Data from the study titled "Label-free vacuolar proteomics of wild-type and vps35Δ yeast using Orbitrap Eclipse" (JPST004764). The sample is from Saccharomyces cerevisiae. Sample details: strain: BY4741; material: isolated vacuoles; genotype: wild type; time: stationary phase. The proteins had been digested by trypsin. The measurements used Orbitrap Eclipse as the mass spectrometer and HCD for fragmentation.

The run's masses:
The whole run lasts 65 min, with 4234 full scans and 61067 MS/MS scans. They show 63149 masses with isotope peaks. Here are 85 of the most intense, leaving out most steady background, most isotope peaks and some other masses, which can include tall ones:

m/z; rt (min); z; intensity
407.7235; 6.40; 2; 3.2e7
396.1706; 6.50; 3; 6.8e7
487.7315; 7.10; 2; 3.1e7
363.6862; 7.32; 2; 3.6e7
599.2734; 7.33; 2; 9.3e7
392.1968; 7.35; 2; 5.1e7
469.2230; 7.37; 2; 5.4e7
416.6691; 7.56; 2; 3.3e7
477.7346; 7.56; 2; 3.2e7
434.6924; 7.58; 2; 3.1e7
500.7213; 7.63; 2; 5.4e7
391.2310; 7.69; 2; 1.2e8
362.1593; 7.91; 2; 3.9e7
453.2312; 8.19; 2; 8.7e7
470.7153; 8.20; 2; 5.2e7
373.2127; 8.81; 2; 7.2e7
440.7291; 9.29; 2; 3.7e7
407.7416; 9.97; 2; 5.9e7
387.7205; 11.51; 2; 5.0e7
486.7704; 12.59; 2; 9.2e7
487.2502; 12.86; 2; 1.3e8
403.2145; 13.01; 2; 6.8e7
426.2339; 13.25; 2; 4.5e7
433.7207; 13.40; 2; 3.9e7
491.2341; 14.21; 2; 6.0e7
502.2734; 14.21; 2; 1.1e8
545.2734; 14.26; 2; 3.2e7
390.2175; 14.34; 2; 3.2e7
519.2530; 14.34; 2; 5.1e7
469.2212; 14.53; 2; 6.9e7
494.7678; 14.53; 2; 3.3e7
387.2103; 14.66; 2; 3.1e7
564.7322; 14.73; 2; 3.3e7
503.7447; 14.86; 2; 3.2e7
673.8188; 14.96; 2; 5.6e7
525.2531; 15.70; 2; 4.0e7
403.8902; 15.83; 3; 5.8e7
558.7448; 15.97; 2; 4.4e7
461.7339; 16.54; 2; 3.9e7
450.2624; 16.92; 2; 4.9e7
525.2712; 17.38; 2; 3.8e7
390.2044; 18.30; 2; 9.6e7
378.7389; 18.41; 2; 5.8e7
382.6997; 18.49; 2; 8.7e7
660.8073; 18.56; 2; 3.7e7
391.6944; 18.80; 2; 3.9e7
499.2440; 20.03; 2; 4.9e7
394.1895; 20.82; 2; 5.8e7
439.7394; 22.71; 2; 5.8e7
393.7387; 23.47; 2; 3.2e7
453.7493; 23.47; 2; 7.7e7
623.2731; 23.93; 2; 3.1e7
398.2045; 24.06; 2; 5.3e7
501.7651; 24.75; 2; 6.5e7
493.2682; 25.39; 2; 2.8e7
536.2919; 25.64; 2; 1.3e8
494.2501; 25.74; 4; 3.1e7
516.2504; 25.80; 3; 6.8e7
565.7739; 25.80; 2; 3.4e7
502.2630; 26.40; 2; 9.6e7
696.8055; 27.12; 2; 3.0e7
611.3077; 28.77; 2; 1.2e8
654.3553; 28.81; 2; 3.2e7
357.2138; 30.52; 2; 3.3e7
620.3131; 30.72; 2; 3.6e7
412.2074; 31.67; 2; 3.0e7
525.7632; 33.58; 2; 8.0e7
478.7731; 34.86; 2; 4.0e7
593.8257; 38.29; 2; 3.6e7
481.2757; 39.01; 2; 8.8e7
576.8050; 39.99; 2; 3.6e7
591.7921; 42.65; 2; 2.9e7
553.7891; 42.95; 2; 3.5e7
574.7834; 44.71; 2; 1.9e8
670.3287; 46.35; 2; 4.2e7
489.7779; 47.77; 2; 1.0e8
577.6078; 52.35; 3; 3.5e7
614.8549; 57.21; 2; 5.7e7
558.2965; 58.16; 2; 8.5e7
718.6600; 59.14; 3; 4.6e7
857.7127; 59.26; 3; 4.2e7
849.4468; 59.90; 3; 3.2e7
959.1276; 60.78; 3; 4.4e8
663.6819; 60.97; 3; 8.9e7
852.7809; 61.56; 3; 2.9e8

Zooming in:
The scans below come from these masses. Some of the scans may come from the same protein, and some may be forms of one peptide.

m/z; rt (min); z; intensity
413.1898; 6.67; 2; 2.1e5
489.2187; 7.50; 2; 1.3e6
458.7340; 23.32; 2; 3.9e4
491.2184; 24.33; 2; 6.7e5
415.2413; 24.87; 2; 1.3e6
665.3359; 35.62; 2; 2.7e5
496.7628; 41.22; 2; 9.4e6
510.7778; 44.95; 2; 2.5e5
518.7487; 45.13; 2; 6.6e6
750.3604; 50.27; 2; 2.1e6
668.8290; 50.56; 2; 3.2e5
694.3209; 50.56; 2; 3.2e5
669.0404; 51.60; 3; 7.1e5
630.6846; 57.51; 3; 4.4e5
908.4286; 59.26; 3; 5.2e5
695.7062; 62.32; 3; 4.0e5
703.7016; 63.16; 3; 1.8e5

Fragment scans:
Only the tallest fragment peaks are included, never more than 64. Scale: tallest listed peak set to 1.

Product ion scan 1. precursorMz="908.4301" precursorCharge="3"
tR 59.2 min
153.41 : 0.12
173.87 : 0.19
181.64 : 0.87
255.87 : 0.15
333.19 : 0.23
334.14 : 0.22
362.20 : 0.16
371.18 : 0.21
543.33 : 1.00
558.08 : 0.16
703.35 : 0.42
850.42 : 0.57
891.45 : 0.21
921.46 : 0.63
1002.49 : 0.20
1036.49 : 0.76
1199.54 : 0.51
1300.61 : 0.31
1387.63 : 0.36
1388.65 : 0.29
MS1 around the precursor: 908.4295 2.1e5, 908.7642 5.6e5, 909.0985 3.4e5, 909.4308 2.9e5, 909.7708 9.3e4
Sequence: IKEDFLQQNGYSTYDAFC[+57.0215]PIWK [strong]
Protein: V-type proton ATPase catalytic subunit A (VMA1, P17255)
Interpreted peaks: 333.19: y2, 543.33: y4, 703.35: y5, 850.42: y6, 921.46: y7, 1036.49: y8, 1199.54: y9, 1300.61: y10, 1387.63: y11, 334.14: int DAF, 371.18: int C[+57.0215]PI

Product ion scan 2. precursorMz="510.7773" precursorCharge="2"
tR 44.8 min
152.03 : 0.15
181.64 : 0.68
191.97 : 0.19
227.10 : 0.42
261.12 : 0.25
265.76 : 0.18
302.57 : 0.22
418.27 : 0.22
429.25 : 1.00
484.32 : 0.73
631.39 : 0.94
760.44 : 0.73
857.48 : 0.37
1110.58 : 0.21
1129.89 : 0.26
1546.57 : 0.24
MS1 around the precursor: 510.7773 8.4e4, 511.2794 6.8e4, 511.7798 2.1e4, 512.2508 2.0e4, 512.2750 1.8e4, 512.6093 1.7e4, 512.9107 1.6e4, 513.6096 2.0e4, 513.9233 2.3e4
Sequence: YPEFPVLR [very strong]
Protein: V-type proton ATPase catalytic subunit A (VMA1, P17255)
Interpreted peaks: 484.32: y4, 631.39: y5, 760.44: y6, 857.48: y7, 429.25: y7(2+), 261.12: b2, 227.10: int PE

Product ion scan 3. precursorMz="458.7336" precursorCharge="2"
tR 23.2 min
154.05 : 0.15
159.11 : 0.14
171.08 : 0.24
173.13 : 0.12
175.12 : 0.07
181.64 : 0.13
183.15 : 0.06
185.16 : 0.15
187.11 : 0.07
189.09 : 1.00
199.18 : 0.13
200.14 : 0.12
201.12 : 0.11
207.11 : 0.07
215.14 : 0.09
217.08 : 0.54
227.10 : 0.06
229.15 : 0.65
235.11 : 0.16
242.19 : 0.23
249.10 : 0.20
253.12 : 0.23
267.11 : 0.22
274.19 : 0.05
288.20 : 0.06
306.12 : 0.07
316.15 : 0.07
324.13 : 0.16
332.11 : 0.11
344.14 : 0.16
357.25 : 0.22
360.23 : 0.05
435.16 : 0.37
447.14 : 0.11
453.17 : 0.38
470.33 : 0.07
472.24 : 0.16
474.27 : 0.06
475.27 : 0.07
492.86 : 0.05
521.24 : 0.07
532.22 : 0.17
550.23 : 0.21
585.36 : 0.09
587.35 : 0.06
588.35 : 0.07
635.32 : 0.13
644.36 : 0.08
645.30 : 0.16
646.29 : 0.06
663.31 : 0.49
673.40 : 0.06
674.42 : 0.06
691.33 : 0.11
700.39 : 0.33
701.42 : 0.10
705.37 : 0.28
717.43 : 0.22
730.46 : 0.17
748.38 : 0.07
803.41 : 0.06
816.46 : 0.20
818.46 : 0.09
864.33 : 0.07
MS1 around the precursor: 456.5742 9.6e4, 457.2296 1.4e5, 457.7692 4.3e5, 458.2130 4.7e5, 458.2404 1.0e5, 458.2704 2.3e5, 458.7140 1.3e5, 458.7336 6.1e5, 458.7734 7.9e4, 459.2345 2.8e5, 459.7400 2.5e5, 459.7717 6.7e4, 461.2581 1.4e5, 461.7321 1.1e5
Sequence: SEDDLKPL [very strong]
Protein: Phosphatidylinositol transfer protein PDR16 (PDR16, P53860)
Interpreted peaks: 229.15: y2, 357.25: y3, 470.33: y4, 585.36: y5, 700.39: y6, 217.08: b2, 332.11: b3, 447.14: b4, 189.09: a2, 344.14: int DDL, 472.24: int DDLK

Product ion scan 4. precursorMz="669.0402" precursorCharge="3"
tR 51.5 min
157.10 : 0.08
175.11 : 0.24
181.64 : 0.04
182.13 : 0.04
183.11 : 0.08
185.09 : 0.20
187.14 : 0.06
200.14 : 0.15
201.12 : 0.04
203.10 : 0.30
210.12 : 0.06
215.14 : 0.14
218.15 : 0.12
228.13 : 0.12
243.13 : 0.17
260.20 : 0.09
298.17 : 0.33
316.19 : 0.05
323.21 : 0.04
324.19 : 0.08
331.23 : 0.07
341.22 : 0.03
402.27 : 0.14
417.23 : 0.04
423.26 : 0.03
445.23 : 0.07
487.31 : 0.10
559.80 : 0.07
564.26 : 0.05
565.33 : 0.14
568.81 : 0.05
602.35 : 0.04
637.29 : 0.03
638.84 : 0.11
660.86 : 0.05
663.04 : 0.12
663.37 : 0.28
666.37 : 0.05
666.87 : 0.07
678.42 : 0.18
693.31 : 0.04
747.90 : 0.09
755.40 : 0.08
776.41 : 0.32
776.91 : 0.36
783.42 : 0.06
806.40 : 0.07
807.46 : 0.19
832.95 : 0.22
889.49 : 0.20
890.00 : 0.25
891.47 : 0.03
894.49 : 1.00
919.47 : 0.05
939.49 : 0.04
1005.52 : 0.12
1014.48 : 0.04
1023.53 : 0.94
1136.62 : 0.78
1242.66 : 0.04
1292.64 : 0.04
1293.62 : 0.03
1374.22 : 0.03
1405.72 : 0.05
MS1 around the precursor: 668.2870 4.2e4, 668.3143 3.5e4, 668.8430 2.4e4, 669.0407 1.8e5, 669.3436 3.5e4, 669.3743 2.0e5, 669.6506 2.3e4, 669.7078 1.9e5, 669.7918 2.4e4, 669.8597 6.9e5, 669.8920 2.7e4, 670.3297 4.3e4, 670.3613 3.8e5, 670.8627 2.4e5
Sequence: QVILGYENDARPILYLK [very strong]
Protein: Phosphatidylinositol transfer protein PDR16 (PDR16, P53860)
Interpreted peaks: 260.20: y2, 423.26: y3, 487.31: y8(2+), 666.37: y11(2+), 747.90: y12(2+), 776.41: y13(2+), 832.95: y14(2+), 889.49: y15(2+), 228.13: b2, 341.22: b3, 210.12: b2-H2O, 323.21: b3-H2O, 324.19: b3-NH3, 1014.48: b9-H2O, 783.42: b14-NH3(2+), 200.14: a2, 663.04: prec-H2O(3+), 663.37: prec-NH3(3+), 666.87: y11(2+) 13C, 776.91: y13(2+) 13C, 890.00: y15(2+) 13C

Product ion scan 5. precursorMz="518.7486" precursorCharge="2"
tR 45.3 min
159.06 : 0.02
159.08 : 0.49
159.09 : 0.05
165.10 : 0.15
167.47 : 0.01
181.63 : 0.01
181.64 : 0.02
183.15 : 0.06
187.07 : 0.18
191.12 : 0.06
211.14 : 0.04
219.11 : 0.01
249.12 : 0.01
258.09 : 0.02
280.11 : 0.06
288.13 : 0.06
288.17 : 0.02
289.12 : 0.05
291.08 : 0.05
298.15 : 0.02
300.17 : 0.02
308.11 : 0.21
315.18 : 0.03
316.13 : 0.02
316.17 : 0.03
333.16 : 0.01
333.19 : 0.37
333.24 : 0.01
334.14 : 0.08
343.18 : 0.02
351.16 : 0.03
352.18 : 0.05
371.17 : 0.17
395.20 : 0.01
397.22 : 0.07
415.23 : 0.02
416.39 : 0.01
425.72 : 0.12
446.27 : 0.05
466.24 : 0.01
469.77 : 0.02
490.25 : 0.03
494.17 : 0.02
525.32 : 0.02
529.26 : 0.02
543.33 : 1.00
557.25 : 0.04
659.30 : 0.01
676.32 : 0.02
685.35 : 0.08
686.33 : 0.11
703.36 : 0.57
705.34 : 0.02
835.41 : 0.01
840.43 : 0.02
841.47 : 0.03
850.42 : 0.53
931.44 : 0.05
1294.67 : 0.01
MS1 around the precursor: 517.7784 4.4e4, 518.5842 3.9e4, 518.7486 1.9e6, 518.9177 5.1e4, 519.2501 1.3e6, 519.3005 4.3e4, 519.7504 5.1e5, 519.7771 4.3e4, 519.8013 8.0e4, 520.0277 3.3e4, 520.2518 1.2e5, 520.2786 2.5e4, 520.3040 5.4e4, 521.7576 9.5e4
Compared with scan 1, the neutral mass is about 1686.79 Da lighter. Recurring here: that scan's y2, y4, y5 and y6.
Sequence: DAFC[+57.0215]PIWK [very strong]
Protein: V-type proton ATPase catalytic subunit A (VMA1, P17255)
Interpreted peaks: 333.19: y2, 446.27: y3, 543.33: y4, 703.36: y5, 352.18: y5(2+), 850.42: y6, 425.72: y6(2+), 187.07: b2, 334.14: b3, 494.17: b4, 315.18: y2-H2O, 316.17: y2-NH3, 525.32: y4-H2O, 686.33: y5-NH3, 316.13: b3-H2O, 159.08: a2, 183.15: int PI-CO, 191.12: int AF-CO, 211.14: int PI, 219.11: int AF, 258.09: int C[+57.0215]P, 280.11: int FC[+57.0215]-CO, 300.17: int IW, 308.11: int FC[+57.0215], 371.17: int C[+57.0215]PI, 397.22: int PIW, 557.25: int C[+57.0215]PIW, 159.09: immonium W

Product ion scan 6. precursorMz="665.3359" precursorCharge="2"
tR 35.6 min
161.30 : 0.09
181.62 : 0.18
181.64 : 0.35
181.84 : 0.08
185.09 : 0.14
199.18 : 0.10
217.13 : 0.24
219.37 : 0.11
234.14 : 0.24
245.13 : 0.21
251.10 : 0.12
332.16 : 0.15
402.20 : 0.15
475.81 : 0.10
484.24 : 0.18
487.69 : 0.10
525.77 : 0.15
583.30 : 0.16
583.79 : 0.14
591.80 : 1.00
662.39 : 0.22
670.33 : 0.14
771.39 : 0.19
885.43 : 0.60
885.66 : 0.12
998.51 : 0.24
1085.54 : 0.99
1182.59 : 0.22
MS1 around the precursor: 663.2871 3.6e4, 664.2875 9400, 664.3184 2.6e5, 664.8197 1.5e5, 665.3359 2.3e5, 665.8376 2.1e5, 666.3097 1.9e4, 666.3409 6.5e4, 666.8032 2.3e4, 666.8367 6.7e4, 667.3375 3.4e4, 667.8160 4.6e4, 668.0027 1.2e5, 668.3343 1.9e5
Sequence: FPSINTSVSYSK [very strong]
Protein: V-type proton ATPase catalytic subunit A (VMA1, P17255)
Interpreted peaks: 234.14: y2, 484.24: y4, 583.30: y5, 670.33: y6, 771.39: y7, 885.43: y8, 998.51: y9, 1085.54: y10, 1182.59: y11, 591.80: y11(2+), 245.13: b2, 332.16: b3, 217.13: a2, 185.09: int PS, 402.20: int NTSV

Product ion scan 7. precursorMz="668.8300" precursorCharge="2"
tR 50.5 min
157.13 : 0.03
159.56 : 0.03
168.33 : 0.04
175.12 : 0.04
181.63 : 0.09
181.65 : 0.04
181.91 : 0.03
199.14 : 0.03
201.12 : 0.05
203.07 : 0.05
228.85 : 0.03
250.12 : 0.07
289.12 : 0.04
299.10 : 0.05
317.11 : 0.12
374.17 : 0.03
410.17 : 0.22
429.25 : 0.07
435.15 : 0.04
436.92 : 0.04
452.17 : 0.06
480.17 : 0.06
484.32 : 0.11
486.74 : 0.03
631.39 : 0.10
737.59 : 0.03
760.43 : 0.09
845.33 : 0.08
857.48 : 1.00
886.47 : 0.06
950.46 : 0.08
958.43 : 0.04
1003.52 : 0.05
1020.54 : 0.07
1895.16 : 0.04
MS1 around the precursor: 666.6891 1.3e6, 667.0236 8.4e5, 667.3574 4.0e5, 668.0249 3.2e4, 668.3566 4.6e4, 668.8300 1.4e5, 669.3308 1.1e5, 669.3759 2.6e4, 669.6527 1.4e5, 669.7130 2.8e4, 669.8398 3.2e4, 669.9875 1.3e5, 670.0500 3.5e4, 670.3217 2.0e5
Relative to scan 2, this peptide measures about 316.11 Da heavier. Shared peaks include that scan's y4, y5, y6, y7 and y7(2+).
Sequence: DSNYPEFPVLR [very strong]
Protein: V-type proton ATPase catalytic subunit A (VMA1, P17255)
Interpreted peaks: 175.12: y1, 484.32: y4, 631.39: y5, 760.43: y6, 857.48: y7, 429.25: y7(2+), 1020.54: y8, 203.07: b2, 317.11: b3, 480.17: b4, 1003.52: y8-NH3, 299.10: b3-H2O, 452.17: a4, 374.17: int PEF

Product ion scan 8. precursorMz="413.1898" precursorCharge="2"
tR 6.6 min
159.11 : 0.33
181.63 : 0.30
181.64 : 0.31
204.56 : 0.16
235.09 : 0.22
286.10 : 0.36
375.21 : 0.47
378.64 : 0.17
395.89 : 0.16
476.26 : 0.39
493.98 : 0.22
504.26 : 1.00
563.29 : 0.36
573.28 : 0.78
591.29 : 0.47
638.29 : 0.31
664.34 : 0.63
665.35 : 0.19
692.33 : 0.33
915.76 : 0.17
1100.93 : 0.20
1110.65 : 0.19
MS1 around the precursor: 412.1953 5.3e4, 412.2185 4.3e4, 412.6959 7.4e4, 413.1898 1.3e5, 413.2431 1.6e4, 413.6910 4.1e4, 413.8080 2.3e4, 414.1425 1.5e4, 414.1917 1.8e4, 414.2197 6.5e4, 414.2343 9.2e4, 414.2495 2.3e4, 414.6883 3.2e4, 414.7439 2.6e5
Sequence: RFAESTD [strong]
Protein: V-type proton ATPase catalytic subunit A (VMA1, P17255)
Interpreted peaks: 235.09: y2, 375.21: b3, 504.26: b4, 591.29: b5, 692.33: b6, 573.28: b5-H2O, 476.26: a4, 563.29: a5, 664.34: a6

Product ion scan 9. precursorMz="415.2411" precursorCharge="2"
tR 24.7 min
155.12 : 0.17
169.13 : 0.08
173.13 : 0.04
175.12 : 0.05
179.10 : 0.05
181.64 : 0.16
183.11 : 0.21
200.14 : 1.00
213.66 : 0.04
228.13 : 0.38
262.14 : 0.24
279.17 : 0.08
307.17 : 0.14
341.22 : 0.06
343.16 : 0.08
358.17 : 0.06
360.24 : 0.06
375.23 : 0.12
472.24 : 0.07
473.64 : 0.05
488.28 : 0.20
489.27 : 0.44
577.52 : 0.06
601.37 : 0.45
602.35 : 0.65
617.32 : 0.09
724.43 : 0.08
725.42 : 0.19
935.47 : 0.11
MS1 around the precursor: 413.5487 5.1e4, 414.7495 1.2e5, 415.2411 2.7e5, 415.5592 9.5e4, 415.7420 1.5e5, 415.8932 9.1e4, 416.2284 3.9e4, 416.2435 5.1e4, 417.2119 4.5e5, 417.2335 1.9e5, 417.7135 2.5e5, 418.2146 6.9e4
Sequence: NLINIDK [strong]
Protein: Phosphatidylinositol transfer protein PDR16 (PDR16, P53860) (or a close relative)
Interpreted peaks: 262.14: y2, 375.23: y3, 489.27: y4, 602.35: y5, 228.13: b2, 341.22: b3, 472.24: y4-NH3, 200.14: a2, 343.16: int NID

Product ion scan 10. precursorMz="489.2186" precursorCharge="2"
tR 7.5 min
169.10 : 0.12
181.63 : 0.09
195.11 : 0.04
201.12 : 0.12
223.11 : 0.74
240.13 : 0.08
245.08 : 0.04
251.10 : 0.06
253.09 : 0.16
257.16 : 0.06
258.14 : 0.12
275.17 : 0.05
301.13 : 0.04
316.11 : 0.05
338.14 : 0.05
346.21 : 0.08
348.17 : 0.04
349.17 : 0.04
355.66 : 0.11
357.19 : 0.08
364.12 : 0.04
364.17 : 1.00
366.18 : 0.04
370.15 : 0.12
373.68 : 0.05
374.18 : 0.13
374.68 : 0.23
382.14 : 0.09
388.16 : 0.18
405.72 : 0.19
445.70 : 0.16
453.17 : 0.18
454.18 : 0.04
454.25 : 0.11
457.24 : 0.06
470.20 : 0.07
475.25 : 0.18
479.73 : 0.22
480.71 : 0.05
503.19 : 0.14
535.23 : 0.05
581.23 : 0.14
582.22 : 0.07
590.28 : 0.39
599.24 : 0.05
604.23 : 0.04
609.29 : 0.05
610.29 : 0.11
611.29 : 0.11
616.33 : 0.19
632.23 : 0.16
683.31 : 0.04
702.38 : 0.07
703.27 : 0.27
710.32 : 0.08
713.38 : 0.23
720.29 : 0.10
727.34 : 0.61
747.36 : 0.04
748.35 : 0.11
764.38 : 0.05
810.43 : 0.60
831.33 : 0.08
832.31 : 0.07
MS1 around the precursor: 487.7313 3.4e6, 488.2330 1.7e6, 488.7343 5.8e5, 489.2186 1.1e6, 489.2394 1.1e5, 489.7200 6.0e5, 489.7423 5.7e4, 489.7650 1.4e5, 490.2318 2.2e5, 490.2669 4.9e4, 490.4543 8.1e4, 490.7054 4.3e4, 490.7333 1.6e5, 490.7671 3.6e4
Sequence: SYHDEAQK [very strong]
Protein: V-type proton ATPase catalytic subunit A (VMA1, P17255)
Interpreted peaks: 275.17: y2, 346.21: y3, 475.25: y4, 590.28: y5, 727.34: y6, 364.17: y6(2+), 445.70: y7(2+), 251.10: b2, 388.16: b3, 503.19: b4, 632.23: b5, 703.27: b6, 831.33: b7, 257.16: y2-H2O, 258.14: y2-NH3, 457.24: y4-H2O, 355.66: y6-NH3(2+), 370.15: b3-H2O, 223.11: a2, 604.23: a5, 245.08: int DE, 253.09: int HD, 301.13: int YH, 316.11: int DEA, 364.12: int HDE-H2O, 382.14: int HDE, 453.17: int HDEA

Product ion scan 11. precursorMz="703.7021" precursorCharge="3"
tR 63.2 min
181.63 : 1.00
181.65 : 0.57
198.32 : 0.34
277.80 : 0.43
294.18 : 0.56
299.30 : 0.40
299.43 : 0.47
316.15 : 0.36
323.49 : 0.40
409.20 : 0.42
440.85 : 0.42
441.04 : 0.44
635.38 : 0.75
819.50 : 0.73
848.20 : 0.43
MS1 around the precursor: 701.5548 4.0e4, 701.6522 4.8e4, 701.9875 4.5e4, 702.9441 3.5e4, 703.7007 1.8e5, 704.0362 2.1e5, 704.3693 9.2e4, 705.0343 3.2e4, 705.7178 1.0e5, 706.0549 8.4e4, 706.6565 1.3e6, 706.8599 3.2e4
Sequence: VIDFM[+15.9949]PAGQDSLALLIDFK [weak]
Protein: Phosphatidylinositol transfer protein PDR16 (PDR16, P53860), if the peptide is right
Interpreted peaks: 294.18: y2, 409.20: y3, 635.38: y5, 819.50: y7

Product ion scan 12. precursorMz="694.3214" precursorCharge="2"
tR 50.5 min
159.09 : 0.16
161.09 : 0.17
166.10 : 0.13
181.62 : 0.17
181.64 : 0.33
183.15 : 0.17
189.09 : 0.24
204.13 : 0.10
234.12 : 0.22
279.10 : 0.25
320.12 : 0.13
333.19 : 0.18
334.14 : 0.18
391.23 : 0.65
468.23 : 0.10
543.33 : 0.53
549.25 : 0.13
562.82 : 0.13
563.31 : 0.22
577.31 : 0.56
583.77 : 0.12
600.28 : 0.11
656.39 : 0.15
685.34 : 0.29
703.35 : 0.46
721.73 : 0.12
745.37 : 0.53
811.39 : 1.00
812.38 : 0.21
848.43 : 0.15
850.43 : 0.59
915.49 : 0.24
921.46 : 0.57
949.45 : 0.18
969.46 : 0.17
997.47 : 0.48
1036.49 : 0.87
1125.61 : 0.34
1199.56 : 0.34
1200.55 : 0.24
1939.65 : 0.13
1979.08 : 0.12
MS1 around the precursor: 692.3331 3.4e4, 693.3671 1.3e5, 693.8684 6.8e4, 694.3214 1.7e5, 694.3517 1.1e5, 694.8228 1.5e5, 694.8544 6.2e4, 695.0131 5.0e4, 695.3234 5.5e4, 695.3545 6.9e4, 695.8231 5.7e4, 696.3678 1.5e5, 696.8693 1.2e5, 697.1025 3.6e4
Relative to scan 5, this peptide measures about 351.15 Da heavier. Recurring here: scan 5's y2, y4, y5 and y6.
Sequence: STYDAFC[+57.0215]PIWK [very strong]
Protein: V-type proton ATPase catalytic subunit A (VMA1, P17255)
Interpreted peaks: 333.19: y2, 543.33: y4, 703.35: y5, 850.43: y6, 921.46: y7, 1036.49: y8, 1199.56: y9, 600.28: y9(2+), 189.09: b2, 334.14: b3-H2O, 161.09: a2, 159.09: immonium W

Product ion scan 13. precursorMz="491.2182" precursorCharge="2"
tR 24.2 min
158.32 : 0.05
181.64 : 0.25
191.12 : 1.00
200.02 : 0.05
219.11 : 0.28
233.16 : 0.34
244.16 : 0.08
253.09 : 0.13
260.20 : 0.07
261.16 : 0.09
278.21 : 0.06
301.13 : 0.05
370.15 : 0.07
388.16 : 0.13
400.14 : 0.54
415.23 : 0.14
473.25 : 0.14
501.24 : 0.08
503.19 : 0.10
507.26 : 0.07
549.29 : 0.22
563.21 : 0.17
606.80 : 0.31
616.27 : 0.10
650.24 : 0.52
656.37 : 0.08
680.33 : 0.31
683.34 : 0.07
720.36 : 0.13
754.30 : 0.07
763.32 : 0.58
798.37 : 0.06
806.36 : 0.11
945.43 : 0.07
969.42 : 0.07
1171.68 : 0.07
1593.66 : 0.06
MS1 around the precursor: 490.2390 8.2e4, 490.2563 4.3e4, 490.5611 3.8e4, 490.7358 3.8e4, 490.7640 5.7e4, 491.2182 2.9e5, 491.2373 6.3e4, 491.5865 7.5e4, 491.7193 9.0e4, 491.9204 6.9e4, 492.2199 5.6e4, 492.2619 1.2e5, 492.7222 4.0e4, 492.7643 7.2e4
Sequence: AFISYHDE [very strong]
Protein: V-type proton ATPase catalytic subunit A (VMA1, P17255)
Interpreted peaks: 400.14: y3, 563.21: y4, 650.24: y5, 763.32: y6, 219.11: b2, 191.12: a2, 233.16: int FI-CO, 253.09: int HD, 261.16: int FI, 301.13: int YH, 370.15: int SYH-H2O, 388.16: int SYH, 501.24: int ISYH, 503.19: int SYHD

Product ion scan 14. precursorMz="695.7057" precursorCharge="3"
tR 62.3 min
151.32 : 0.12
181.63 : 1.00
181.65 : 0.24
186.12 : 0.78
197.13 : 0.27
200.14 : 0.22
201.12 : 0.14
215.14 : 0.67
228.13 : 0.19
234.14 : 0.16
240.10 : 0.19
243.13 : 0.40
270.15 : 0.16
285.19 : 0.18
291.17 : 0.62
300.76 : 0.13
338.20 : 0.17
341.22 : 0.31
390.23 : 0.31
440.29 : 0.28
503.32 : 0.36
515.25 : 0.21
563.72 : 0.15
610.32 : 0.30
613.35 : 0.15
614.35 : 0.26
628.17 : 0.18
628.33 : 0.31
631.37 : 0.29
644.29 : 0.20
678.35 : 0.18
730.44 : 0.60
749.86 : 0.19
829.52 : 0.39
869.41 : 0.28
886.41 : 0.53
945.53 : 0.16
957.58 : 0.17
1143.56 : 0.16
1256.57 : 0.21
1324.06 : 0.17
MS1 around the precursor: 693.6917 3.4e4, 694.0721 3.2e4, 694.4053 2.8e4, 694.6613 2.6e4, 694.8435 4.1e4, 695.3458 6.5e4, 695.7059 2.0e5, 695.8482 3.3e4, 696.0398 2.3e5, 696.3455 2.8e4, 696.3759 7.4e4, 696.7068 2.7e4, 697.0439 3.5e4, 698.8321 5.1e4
Sequence: EILSNAEELEQVVQLVGKS [very strong]
Protein: V-type proton ATPase catalytic subunit A (VMA1, P17255)
Interpreted peaks: 234.14: y2, 291.17: y3, 390.23: y4, 503.32: y5, 631.37: y6, 730.44: y7, 829.52: y8, 957.58: y9, 243.13: b2, 628.33: b6, 886.41: b8, 614.35: y6-NH3, 338.20: b3-H2O, 610.32: b6-H2O, 215.14: a2, 186.12: int GK, 200.14: int QV-CO, 201.12: int LS, 228.13: int QV, 285.19: int VGK, 341.22: int VQL

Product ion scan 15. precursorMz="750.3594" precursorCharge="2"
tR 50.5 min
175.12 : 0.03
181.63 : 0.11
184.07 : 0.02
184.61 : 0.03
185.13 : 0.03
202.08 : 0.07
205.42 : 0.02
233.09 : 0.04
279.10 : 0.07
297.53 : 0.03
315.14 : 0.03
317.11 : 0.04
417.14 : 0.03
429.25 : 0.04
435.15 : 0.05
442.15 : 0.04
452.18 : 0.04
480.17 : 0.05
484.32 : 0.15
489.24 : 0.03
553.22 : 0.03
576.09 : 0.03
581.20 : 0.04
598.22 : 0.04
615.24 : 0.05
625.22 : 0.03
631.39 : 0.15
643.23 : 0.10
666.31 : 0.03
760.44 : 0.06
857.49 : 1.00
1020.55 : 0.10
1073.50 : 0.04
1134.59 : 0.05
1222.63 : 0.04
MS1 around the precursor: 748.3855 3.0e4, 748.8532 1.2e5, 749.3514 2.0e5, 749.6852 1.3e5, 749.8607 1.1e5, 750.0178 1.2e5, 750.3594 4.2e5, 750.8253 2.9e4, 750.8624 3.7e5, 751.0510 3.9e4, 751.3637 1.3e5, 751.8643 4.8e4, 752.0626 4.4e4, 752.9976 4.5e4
Relative to scan 7, the neutral mass is about 163.06 Da heavier. Shared peaks include scan 7's y1, y4, y5, y6, y7, y7(2+) and y8. Moved by the same mass: scan 7's b3 to 480.17 (b4 here), b4 to 643.23 (b5 here).
Sequence: YDSNYPEFPVLR [very strong]
Protein: V-type proton ATPase catalytic subunit A (VMA1, P17255)
Interpreted peaks: 175.12: y1, 484.32: y4, 631.39: y5, 760.44: y6, 857.49: y7, 429.25: y7(2+), 1020.55: y8, 1134.59: y9, 279.10: b2, 480.17: b4, 643.23: b5, 625.22: b5-H2O, 452.18: a4, 615.24: a5, 184.07: int SN-H2O, 202.08: int SN, 317.11: int DSN

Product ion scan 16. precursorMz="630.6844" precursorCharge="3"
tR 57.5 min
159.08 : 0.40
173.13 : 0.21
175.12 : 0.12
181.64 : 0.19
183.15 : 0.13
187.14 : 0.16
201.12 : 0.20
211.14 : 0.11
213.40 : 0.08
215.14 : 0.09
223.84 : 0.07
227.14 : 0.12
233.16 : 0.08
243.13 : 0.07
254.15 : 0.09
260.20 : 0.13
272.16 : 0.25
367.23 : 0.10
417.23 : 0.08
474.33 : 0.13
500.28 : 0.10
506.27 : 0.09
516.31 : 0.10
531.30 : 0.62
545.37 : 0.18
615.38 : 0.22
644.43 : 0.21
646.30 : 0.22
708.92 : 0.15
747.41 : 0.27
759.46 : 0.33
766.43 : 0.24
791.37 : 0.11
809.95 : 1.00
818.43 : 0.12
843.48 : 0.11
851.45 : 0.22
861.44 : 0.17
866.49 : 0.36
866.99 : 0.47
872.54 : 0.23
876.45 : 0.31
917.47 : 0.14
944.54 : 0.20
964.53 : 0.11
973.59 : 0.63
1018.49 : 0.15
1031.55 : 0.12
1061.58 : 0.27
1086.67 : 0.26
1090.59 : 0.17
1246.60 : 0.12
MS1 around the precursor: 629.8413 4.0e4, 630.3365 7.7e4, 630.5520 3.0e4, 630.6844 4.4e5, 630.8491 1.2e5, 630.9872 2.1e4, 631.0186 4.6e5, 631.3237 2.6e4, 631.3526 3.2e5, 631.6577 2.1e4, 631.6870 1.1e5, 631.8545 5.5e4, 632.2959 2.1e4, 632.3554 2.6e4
Sequence: SALSDSDKITLDVATLIK [very strong]
Protein: V-type proton ATPase catalytic subunit A (VMA1, P17255)
Interpreted peaks: 260.20: y2, 187.14: y3(2+), 474.33: y4, 545.37: y5, 644.43: y6, 759.46: y7, 872.54: y8, 973.59: y9, 1086.67: y10, 708.92: y13(2+), 766.43: y14(2+), 809.95: y15(2+), 866.49: y16(2+), 159.08: b2, 272.16: b3, 917.47: b9, 1018.49: b10, 1246.60: b12, 254.15: b3-H2O, 173.13: int LS-CO, 201.12: int LS, 215.14: int IT, 866.99: y16(2+) 13C

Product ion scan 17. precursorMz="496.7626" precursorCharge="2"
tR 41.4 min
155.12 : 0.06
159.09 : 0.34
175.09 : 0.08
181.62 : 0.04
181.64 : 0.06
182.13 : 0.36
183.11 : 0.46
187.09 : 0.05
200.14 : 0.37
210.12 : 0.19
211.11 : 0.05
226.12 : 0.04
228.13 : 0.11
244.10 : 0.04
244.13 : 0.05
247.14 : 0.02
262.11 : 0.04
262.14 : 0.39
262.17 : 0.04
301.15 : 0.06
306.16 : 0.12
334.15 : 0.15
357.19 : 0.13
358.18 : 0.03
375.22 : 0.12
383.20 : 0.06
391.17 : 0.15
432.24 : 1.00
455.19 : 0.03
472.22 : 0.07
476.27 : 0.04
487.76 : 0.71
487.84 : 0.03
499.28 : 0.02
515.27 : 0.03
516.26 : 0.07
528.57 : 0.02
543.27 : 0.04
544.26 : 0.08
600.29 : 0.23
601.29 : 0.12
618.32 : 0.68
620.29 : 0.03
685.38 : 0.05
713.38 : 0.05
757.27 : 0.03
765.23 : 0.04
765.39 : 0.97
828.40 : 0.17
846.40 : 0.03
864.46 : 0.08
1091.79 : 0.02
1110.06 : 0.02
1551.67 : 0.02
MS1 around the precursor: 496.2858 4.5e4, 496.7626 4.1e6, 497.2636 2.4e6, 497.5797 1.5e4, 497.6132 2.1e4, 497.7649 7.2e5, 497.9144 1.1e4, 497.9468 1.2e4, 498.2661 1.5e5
Sequence: QVFWGLDK [very strong]
Protein: V-type proton ATPase catalytic subunit A (VMA1, P17255)
Interpreted peaks: 262.14: y2, 375.22: y3, 432.24: y4, 618.32: y5, 765.39: y6, 383.20: y6(2+), 864.46: y7, 228.13: b2, 846.40: b7, 244.13: y2-H2O, 601.29: y5-NH3, 301.15: y5-NH3(2+), 210.12: b2-H2O, 211.11: b2-NH3, 357.19: b3-H2O, 358.18: b3-NH3, 543.27: b4-H2O, 544.26: b4-NH3, 600.29: b5-H2O, 713.38: b6-H2O, 828.40: b7-H2O, 200.14: a2, 487.76: prec-H2O(2+), 244.10: int WG, 247.14: int VF, 306.16: int FW-CO, 334.15: int FW, 391.17: int FWG, 472.22: int WGLD, 159.09: immonium W

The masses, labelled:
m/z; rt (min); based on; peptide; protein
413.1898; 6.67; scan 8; RFAESTD; VMA1
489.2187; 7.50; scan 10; SYHDEAQK; VMA1
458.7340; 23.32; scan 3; SEDDLKPL; PDR16
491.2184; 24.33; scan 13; AFISYHDE; VMA1
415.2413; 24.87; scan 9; NLINIDK; PDR16 (or a close relative)
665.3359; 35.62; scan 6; FPSINTSVSYSK; VMA1
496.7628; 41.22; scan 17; QVFWGLDK; VMA1
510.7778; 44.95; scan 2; YPEFPVLR; VMA1
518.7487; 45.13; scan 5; DAFC[+57.0215]PIWK; VMA1
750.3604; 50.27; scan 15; YDSNYPEFPVLR; VMA1
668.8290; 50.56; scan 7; DSNYPEFPVLR; VMA1
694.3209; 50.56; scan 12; STYDAFC[+57.0215]PIWK; VMA1
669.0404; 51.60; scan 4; QVILGYENDARPILYLK; PDR16
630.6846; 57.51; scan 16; SALSDSDKITLDVATLIK; VMA1
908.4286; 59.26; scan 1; IKEDFLQQNGYSTYDAFC[+57.0215]PIWK; VMA1
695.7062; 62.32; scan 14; EILSNAEELEQVVQLVGKS; VMA1
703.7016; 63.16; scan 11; VIDFM[+15.9949]PAGQDSLALLIDFK (uncertain); PDR16, if the peptide is right

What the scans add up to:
- Scans 1, 2, 5, 6, 7, 8, 10, 12, 13, 14, 15, 16 and 17: 13 peptides of V-type proton ATPase catalytic subunit A (VMA1, P17255). These scans cover residues 891-898, 906-917, 926-937, 942-997, 1004-1014 and 1065-1071 of its 1071 residues.
- Scans 3, 4 and 9: 3 peptides of Phosphatidylinositol transfer protein PDR16 (PDR16, P53860). These scans cover residues 17-23, 70-77 and 145-161 of its 351 residues. 1 of the peptides could also come from a close relative. Scan 11 may belong here too.